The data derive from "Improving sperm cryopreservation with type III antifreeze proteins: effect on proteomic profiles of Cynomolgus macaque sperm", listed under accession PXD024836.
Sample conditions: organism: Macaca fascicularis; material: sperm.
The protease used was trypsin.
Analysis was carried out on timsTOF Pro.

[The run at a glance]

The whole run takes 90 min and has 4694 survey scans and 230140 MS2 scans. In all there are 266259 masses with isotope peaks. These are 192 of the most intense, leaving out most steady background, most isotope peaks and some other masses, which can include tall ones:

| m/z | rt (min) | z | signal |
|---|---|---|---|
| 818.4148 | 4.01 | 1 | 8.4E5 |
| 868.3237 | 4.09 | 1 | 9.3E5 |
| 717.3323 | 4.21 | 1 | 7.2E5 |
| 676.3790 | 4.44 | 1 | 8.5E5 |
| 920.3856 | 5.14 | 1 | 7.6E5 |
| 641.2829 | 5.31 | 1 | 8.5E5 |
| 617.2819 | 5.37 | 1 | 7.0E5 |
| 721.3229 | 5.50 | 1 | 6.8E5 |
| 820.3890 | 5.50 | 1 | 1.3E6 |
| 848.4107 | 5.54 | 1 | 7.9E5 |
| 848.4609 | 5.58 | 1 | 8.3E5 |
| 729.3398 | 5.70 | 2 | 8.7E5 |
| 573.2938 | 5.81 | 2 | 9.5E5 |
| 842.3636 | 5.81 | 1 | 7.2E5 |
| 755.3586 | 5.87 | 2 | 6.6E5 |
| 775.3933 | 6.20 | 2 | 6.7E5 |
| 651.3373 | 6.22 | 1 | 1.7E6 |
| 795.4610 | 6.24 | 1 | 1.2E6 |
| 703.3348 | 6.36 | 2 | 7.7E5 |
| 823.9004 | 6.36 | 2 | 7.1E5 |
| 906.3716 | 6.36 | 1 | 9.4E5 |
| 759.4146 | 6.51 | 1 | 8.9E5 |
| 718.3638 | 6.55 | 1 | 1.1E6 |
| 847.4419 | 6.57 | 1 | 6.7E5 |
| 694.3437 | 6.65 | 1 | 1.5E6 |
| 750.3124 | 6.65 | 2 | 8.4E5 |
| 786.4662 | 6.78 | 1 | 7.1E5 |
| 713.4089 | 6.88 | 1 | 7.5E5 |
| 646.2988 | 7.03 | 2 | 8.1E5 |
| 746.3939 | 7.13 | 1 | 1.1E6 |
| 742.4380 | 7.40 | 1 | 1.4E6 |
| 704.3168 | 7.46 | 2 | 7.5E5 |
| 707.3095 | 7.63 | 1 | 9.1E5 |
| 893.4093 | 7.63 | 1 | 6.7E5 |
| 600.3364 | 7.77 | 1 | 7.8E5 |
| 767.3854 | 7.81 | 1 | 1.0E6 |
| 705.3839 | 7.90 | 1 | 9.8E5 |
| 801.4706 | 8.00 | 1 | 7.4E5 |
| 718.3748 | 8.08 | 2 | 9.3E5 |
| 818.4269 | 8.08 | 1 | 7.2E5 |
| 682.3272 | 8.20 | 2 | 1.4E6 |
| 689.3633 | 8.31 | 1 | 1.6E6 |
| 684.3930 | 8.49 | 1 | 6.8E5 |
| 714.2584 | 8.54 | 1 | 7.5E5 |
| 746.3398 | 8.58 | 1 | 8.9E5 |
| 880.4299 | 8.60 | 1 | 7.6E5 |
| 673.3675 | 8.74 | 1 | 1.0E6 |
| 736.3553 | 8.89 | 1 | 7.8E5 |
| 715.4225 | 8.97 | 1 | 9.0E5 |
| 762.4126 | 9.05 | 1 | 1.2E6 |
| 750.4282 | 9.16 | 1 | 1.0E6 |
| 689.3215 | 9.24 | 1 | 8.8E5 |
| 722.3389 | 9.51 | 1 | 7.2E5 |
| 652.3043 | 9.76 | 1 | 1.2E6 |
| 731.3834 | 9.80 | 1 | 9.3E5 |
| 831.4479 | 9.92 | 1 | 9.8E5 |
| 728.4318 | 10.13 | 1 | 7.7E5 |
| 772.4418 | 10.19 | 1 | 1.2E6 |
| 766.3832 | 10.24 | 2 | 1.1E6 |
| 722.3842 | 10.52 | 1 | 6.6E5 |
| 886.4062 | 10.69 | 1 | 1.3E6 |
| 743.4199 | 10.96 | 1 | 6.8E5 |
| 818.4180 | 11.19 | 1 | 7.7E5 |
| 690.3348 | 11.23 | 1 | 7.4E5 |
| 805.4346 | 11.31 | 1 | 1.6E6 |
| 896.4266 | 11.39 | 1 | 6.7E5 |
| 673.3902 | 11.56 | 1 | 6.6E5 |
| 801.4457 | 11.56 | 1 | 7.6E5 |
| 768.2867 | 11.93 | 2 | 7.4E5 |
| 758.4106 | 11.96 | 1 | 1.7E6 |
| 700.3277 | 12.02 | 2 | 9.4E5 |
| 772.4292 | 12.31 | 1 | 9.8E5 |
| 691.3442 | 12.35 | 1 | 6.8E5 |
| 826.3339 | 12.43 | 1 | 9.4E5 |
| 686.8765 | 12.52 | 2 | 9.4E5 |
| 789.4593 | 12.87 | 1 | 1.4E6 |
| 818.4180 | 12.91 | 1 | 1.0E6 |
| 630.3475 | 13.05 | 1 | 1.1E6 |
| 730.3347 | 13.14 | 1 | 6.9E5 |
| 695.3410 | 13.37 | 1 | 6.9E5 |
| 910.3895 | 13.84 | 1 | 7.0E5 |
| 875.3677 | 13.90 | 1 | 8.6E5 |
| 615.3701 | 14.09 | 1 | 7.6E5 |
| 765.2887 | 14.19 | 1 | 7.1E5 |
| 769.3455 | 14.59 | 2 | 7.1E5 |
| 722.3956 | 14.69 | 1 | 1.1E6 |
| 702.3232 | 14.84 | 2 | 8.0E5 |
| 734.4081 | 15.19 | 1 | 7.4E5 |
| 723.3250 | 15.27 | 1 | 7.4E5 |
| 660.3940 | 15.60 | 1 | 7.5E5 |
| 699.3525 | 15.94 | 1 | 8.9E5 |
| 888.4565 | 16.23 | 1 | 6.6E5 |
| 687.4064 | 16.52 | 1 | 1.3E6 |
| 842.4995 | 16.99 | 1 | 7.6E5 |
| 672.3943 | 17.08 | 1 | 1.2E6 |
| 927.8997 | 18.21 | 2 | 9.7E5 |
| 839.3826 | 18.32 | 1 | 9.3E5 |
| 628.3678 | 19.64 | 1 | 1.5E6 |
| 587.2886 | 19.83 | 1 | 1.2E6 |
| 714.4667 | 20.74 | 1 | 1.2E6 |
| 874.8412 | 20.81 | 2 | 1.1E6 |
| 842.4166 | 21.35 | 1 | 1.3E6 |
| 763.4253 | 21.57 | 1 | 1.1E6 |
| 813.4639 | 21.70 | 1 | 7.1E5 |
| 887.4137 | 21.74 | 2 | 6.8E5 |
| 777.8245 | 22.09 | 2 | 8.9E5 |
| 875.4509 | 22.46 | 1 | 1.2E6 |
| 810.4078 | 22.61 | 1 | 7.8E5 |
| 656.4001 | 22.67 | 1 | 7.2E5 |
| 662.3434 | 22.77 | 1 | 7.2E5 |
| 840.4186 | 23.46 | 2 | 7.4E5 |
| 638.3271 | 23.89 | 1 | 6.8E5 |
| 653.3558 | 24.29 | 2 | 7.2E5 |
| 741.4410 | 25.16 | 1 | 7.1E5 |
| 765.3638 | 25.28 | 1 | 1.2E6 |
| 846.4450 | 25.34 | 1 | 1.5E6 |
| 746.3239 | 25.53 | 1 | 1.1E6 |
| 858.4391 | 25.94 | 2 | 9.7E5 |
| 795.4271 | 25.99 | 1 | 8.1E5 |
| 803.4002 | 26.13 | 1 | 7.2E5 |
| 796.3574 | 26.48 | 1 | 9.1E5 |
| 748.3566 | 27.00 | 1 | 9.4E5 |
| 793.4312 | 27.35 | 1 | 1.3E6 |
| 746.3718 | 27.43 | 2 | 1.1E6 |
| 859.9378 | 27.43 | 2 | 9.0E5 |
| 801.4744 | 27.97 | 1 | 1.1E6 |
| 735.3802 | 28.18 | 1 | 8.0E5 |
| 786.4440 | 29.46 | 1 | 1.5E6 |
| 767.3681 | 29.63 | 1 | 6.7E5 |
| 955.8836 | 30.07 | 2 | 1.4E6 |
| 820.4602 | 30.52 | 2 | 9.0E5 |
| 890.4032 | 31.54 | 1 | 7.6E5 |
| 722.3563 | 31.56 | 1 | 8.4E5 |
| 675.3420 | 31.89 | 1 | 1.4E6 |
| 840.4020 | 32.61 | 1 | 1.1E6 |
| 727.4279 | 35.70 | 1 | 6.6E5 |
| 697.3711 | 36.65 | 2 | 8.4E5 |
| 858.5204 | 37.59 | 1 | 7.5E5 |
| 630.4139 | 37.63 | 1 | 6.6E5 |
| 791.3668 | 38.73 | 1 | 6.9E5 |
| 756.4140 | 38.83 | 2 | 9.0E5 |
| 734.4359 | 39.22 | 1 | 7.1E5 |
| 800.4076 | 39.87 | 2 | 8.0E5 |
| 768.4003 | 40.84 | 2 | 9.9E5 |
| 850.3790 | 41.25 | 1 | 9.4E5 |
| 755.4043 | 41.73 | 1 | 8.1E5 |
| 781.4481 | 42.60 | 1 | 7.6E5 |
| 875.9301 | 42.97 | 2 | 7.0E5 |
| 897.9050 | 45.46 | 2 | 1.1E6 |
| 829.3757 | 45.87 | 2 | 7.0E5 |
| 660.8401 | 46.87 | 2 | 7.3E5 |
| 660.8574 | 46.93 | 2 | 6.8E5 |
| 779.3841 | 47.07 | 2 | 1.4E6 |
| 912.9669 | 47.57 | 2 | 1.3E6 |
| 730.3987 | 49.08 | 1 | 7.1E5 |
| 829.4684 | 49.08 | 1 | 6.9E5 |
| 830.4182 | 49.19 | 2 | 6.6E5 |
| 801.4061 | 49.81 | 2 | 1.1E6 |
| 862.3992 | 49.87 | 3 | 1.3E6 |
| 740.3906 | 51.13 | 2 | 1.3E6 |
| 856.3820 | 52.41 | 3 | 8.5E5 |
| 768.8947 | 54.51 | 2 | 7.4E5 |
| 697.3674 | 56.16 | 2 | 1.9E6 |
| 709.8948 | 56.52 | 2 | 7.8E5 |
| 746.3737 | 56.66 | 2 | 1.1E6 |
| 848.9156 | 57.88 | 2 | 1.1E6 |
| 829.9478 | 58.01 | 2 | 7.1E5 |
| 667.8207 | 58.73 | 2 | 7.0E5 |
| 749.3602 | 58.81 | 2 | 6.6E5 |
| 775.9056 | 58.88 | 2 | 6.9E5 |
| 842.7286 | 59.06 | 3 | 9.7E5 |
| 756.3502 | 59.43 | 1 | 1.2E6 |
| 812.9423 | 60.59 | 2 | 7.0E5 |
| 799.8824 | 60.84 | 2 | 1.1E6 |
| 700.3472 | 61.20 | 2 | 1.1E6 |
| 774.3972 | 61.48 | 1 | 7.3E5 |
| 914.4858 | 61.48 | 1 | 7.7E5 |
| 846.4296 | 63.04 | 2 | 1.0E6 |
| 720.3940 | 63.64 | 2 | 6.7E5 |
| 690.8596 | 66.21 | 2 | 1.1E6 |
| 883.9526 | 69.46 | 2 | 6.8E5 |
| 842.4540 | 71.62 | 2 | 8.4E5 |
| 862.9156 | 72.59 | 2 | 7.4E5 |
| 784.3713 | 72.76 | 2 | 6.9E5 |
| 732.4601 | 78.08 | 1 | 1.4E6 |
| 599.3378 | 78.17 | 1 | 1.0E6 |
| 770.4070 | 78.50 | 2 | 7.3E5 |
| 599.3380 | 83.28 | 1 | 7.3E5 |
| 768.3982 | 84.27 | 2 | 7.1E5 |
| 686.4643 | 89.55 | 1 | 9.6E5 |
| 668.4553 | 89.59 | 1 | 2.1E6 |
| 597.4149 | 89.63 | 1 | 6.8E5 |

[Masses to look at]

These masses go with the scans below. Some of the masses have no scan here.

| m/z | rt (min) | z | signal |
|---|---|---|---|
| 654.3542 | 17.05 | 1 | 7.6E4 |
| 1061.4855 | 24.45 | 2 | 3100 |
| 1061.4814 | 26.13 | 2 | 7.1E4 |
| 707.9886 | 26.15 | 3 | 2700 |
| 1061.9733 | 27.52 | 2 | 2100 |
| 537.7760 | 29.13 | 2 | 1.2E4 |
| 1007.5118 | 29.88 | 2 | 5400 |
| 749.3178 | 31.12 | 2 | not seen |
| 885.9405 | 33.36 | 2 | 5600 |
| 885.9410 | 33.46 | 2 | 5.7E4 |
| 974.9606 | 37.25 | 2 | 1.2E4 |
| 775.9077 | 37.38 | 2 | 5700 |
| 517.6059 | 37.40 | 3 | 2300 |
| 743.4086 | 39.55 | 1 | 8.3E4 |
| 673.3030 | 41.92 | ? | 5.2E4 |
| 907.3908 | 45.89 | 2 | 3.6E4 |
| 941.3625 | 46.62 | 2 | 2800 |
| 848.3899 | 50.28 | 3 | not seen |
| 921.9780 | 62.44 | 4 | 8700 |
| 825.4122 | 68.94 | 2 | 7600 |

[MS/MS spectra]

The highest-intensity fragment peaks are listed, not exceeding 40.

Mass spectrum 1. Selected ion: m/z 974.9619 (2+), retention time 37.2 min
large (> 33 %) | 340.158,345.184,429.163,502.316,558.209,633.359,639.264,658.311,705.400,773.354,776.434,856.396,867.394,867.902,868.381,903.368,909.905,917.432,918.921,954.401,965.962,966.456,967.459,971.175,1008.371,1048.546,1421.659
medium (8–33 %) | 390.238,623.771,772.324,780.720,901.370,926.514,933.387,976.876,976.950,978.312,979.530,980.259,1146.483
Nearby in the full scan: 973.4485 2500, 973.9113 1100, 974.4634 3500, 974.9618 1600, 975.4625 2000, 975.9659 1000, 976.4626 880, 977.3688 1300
Best hit: LTEGEQDEASNAAMLLEK
Estimated probability: 0.40
Could also be: LTEGQQDEASNAAMLLEK with an M+1 precursor [0.20]; another sequence or form [0.40]
More than one peptide fits the precursor and some of the fragments.
Fragment annotation for the first candidate:
mz,ion
502.316,y(4)
633.359,y(5)
867.902,y(16)++
658.311,b(6)
909.905,y(17)-NH3++
965.962,p-H2O++
966.456,p-NH3++

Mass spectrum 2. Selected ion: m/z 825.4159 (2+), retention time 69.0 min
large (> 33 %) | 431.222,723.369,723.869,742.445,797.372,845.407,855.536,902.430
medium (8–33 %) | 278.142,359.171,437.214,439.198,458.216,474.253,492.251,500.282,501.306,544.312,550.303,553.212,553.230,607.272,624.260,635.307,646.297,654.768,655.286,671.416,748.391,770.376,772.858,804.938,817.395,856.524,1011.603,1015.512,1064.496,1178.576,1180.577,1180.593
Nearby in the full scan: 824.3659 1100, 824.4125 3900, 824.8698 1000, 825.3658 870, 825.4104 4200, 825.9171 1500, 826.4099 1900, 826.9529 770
Best hit: GFPGIYIGPYFYQK
Estimated probability: 0.90
Fragment annotation:
mz,ion
845.407,y(6)
902.430,y(7)
1015.512,y(8)
1178.576,y(9)
723.369,y(12)++
359.171,b(4)
635.307,b(6)
748.391,b(7)
431.222,internal-PGIY
723.869,y(12)++ iso1

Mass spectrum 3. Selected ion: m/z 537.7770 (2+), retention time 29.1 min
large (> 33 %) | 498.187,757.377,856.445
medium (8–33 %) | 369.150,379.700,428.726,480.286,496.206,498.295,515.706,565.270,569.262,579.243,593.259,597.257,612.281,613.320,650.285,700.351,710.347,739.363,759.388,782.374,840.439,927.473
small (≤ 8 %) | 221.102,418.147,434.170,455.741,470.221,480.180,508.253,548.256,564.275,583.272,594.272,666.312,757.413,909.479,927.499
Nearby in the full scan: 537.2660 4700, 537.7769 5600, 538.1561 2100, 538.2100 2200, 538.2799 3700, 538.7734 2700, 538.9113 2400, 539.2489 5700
Best hit: FAVGSDHTLK
Estimated probability: 0.99
Fragment annotation:
mz,ion
498.295,y(4)
613.320,y(5)
700.351,y(6)
757.377,y(7)
856.445,y(8)
428.726,y(8)++
927.499,y(9)
480.286,y(4)-H2O
739.363,y(7)-H2O
909.479,y(9)-H2O
455.741,y(9)-NH3++

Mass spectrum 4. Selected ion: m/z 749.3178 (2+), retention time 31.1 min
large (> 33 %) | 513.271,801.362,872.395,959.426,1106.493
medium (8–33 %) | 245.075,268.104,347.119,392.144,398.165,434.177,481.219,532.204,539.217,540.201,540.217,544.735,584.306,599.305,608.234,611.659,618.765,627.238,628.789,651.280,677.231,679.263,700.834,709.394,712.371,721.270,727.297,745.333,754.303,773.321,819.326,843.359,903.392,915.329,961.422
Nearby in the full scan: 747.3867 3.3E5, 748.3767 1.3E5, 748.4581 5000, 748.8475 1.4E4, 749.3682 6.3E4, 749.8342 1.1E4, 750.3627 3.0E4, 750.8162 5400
Best hit: DEFFSAGC(cam)APGSPR
Estimated probability: 0.99
Fragment annotation:
mz,ion
513.271,y(5)
584.306,y(6)
801.362,y(8)
872.395,y(9)
959.426,y(10)
1106.493,y(11)
245.075,b(2)
392.144,b(3)
539.217,b(4)
754.303,b(7)
544.735,y(11)-H2O++
618.765,y(12)-NH3++
608.234,b(5)-H2O
679.263,b(6)-H2O

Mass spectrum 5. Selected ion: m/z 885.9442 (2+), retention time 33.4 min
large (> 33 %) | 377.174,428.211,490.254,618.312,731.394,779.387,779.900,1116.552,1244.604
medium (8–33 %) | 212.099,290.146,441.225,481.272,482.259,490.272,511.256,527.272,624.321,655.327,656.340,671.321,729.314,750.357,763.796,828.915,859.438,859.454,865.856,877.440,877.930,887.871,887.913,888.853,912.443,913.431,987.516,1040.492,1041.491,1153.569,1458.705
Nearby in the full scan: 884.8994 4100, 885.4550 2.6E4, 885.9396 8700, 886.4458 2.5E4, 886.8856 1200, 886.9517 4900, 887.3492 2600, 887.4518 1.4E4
Best hit: NVVDVQEQQLQISDR
Estimated probability: 0.99
Fragment annotation:
mz,ion
290.146,y(2)
377.174,y(3)
490.254,y(4)
618.312,y(5)
731.394,y(6)
859.454,y(7)
987.516,y(8)
1116.552,y(9)
1244.604,y(10)
1458.705,y(12)
779.387,y(13)++
828.915,y(14)++
428.211,b(4)
527.272,b(5)
655.327,b(6)
912.443,b(8)
1040.492,b(9)
1153.569,b(10)
877.440,p-NH3++
1041.491,b(9) iso1

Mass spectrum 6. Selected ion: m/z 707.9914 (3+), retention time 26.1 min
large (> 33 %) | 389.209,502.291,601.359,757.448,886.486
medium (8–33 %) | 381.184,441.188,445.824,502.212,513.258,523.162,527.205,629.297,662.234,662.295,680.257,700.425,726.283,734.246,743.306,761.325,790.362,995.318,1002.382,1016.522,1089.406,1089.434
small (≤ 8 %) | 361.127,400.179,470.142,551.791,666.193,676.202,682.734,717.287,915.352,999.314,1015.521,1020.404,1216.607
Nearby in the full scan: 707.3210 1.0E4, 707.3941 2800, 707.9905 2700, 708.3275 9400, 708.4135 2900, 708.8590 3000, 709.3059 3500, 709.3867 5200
Best hit: SSTINEEDGSSEEGVVINAGK
Estimated probability: 0.90
Fragment annotation:
mz,ion
389.209,y(4)
502.291,y(5)
601.359,y(6)
700.425,y(7)
757.448,y(8)
886.486,y(9)
1015.521,y(10)
551.791,y(11)++
761.325,b(7)
1020.404,b(10)
743.306,b(7)-H2O
915.352,b(9)-H2O
1002.382,b(10)-H2O
1089.434,b(11)-H2O
1016.522,y(10) iso1

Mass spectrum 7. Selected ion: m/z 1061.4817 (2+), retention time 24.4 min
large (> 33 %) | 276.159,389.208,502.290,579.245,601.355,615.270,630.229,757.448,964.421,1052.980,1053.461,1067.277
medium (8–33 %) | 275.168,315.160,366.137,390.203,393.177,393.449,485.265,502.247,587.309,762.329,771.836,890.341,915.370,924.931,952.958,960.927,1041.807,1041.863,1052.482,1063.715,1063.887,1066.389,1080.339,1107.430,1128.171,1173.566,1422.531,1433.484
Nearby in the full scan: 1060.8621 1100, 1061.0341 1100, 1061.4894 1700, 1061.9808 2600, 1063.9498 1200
The same neutral mass as scan 6, at another charge, but 2 min earlier. The peaks in common include that scan's y(4), y(5), y(6) and y(8).
Best hit: SSTINEEDGSSEEGVVINAGK
Estimated probability: 0.90
Fragment annotation:
mz,ion
275.168,y(3)
389.208,y(4)
502.290,y(5)
601.355,y(6)
757.448,y(8)
1107.430,b(11)
1422.531,b(14)
485.265,y(5)-NH3
1052.482,p-H2O++
1052.980,p-H2O++ iso1

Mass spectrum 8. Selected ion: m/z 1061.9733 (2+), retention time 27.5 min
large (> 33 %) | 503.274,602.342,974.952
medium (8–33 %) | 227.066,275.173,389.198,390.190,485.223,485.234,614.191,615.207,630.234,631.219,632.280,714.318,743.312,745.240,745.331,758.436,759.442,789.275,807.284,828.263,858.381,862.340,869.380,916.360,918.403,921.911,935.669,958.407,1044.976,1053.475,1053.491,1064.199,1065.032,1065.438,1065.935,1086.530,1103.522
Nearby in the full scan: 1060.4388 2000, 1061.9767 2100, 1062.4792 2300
Best hit: SSTINEEDGSSEEGVVIN(deam)AGK
Estimated probability: 0.35
Could also be: another sequence or form [0.65]
Fragment annotation:
mz,ion
275.173,y(3)
390.190,y(4)
503.274,y(5)
602.342,y(6)
758.436,y(8)
974.952,y(19)++
389.198,b(4)
632.280,b(6)
1086.530,y(11)-NH3
485.234,b(5)-H2O
743.312,b(7)-H2O
916.360,b(9)-NH3
1053.475,p-NH3++

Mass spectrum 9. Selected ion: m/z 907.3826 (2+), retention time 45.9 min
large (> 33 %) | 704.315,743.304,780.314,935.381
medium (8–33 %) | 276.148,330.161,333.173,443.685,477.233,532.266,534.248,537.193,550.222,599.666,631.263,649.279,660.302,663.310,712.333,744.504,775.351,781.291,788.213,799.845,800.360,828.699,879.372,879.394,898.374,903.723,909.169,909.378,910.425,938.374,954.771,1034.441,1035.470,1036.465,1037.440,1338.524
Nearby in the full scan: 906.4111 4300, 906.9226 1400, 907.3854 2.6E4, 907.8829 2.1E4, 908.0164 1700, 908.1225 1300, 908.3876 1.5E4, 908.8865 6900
Best hit: TDIFGDMVC(cam)AGDAQGEK
Estimated probability: 0.99
Fragment annotation:
mz,ion
276.148,y(2)
333.173,y(3)
532.266,y(5)
704.315,y(7)
775.351,y(8)
935.381,y(9)
1034.441,y(10)
330.161,b(3)
477.233,b(4)
534.248,b(5)
649.279,b(6)
780.314,b(7)
879.394,b(8)
631.263,b(6)-H2O
898.374,p-H2O++

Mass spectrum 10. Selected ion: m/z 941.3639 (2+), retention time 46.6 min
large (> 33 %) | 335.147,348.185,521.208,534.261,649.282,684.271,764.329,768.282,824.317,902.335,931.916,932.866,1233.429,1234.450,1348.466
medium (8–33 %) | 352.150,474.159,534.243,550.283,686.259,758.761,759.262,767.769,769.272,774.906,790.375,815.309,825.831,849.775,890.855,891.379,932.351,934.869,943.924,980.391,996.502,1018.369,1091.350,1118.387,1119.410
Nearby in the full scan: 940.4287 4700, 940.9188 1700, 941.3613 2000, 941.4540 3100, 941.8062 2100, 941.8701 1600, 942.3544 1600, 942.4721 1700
Best hit: YAIWDDTDSMYGEC(cam)R
Estimated probability: 0.99
Fragment annotation:
mz,ion
335.147,y(2)
521.208,y(4)
684.271,y(5)
815.309,y(6)
902.335,y(7)
1233.429,y(10)
1348.466,y(11)
767.769,y(12)++
824.317,y(13)++
348.185,b(3)
534.261,b(4)
649.282,b(5)
980.391,b(8)
758.761,y(12)-H2O++
759.262,y(12)-NH3++
932.351,p-H2O++

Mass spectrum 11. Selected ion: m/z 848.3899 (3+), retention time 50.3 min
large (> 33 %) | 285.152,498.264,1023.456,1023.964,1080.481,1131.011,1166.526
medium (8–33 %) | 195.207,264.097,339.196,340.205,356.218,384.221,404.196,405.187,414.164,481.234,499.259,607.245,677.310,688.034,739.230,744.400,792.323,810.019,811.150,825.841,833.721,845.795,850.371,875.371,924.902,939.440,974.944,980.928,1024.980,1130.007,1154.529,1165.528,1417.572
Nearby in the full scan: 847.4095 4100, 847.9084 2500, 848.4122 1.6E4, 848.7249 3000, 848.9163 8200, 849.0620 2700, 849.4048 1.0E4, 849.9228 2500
Best hit: VNAVNPTVVMTHMGQATWSDPC(cam)K
Estimated probability: 0.90
Fragment annotation:
mz,ion
404.196,y(3)
792.323,y(6)
1417.572,y(12)
974.944,y(17)++
1023.456,y(18)++
1080.481,y(19)++
1130.007,y(20)++
1165.528,y(21)++
285.152,b(3)
384.221,b(4)
498.264,b(5)
875.371,y(7)-H2O
481.234,b(5)-NH3
1023.964,y(18)++ iso1

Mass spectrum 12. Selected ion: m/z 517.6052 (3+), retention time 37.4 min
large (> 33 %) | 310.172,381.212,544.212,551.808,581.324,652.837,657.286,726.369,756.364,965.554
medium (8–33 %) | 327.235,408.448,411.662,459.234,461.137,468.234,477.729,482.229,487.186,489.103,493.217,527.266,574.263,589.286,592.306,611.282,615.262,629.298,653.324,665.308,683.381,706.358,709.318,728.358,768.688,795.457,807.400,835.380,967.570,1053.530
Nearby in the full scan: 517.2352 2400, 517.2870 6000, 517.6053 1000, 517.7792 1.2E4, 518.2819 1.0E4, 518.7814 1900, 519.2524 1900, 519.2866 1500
Best hit: VFSDHGLLTTVAYK
Estimated probability: 0.99
Fragment annotation:
mz,ion
310.172,y(2)
381.212,y(3)
581.324,y(5)
795.457,y(7)
965.554,y(9)
551.808,y(10)++
652.837,y(12)++
726.369,y(13)++
756.364,b(7)
1053.530,b(10)-H2O
527.266,b(10)-H2O++
728.358,a(7)
487.186,internal-FSDH

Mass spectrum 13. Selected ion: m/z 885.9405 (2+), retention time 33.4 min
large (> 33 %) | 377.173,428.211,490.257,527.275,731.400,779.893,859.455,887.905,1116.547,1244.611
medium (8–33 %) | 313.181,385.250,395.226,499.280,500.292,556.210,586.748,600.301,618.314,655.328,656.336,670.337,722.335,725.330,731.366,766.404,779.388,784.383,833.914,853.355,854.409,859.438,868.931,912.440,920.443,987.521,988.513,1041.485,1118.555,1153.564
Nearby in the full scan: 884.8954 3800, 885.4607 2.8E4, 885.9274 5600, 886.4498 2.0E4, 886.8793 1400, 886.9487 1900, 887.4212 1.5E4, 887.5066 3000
Same precursor as scan 5 and at about the same time. Recurring here: scan 5's y(4), y(5), y(6), y(7), y(8), y(9), y(10) and y(13)++.
Best hit: NVVDVQEQQLQISDR
Estimated probability: 0.99
Fragment annotation:
mz,ion
377.173,y(3)
490.257,y(4)
618.314,y(5)
731.400,y(6)
859.455,y(7)
987.521,y(8)
1116.547,y(9)
1244.611,y(10)
779.388,y(13)++
313.181,b(3)
428.211,b(4)
527.275,b(5)
655.328,b(6)
784.383,b(7)
912.440,b(8)
1153.564,b(10)
600.301,y(5)-H2O
499.280,a(5)

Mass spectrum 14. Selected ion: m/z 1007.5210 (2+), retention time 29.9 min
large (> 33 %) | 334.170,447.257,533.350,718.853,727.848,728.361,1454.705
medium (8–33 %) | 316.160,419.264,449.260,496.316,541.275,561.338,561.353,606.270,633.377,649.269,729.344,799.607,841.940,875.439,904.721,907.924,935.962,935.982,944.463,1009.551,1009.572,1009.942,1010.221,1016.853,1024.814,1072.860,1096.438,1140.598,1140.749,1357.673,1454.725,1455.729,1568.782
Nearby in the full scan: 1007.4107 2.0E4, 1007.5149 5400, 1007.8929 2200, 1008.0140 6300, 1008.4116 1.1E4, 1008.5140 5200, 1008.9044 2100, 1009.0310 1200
Best hit: GYLLLPGC(cam)PC(cam)LHHHIVK
Estimated probability: 0.90
Fragment annotation:
mz,ion
496.316,y(4)
633.377,y(5)
1140.598,y(9)
1357.673,y(11)
1454.705,y(12)
727.848,y(12)++
334.170,b(3)
447.257,b(4)
316.160,b(3)-H2O
419.264,a(4)

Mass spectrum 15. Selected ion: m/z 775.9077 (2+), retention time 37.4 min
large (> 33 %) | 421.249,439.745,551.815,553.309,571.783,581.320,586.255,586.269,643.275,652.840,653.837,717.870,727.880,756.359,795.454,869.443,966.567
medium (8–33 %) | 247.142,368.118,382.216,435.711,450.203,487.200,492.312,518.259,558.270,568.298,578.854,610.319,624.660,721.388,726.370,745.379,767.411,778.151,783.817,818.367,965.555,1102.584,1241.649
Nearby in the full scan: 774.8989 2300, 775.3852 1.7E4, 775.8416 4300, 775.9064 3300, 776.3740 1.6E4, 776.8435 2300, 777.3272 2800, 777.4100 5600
Same neutral mass as scan 12, in a different charge state and at about the same time. Recurring here: that scan's b(7), y(5), y(7), y(9), y(10)++, y(12)++ and y(13)++.
Best hit: VFSDHGLLTTVAYK
Estimated probability: 0.99
Fragment annotation:
mz,ion
581.320,y(5)
795.454,y(7)
965.555,y(9)
551.815,y(10)++
652.840,y(12)++
726.370,y(13)++
247.142,b(2)
586.255,b(5)
643.275,b(6)
756.359,b(7)
869.443,b(8)
1241.649,b(12)
421.249,internal-HGLL

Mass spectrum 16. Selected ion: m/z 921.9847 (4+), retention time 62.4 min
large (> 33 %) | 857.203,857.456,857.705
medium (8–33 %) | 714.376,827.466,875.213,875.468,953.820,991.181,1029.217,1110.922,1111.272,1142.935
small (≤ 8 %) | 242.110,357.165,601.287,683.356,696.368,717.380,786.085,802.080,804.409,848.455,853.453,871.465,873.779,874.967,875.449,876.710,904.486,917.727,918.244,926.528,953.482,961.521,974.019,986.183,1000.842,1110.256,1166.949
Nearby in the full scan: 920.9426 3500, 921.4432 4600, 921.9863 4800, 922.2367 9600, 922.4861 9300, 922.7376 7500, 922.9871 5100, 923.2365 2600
Best hit: TSAPPFILVGSNVQEAQGWKPLPGHAVVSQSDVLR
Estimated probability: 0.60
Could also be: another sequence or form [0.40]
Fragment annotation:
mz,ion
717.380,y(6)
804.409,y(7)
953.482,y(27)+++
991.181,y(28)+++
1110.256,y(31)+++
857.203,y(32)++++
874.967,y(33)++++
601.287,b(6)
714.376,b(7)
827.466,b(8)
926.528,b(9)
871.465,b(25)+++
242.110,b(3)-H2O
696.368,b(7)-H2O
917.727,p-NH3++++
857.456,y(32)++++ iso1
857.705,y(32)++++ iso2
875.213,y(33)++++ iso1
875.468,y(33)++++ iso2
953.820,y(27)+++ iso1

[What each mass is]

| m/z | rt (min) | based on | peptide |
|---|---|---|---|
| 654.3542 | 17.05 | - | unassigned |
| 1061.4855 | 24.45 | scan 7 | SSTINEEDGSSEEGVVINAGK |
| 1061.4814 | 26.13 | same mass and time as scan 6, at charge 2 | SSTINEEDGSSEEGVVINAGK |
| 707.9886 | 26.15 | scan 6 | SSTINEEDGSSEEGVVINAGK |
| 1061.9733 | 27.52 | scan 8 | SSTINEEDGSSEEGVVIN(deam)AGK (only a guess) |
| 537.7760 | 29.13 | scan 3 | FAVGSDHTLK |
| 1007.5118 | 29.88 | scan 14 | GYLLLPGC(cam)PC(cam)LHHHIVK |
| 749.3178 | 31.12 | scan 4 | DEFFSAGC(cam)APGSPR |
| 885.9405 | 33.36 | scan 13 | NVVDVQEQQLQISDR |
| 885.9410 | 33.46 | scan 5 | NVVDVQEQQLQISDR |
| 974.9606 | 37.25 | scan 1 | LTEGEQDEASNAAMLLEK (only a guess) |
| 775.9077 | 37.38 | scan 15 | VFSDHGLLTTVAYK |
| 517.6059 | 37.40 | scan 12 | VFSDHGLLTTVAYK |
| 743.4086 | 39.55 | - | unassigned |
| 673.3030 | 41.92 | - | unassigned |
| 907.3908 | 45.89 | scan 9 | TDIFGDMVC(cam)AGDAQGEK |
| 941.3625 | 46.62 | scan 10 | YAIWDDTDSMYGEC(cam)R |
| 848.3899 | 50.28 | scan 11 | VNAVNPTVVMTHMGQATWSDPC(cam)K |
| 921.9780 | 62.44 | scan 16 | TSAPPFILVGSNVQEAQGWKPLPGHAVVSQSDVLR (uncertain) |
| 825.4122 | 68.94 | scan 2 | GFPGIYIGPYFYQK |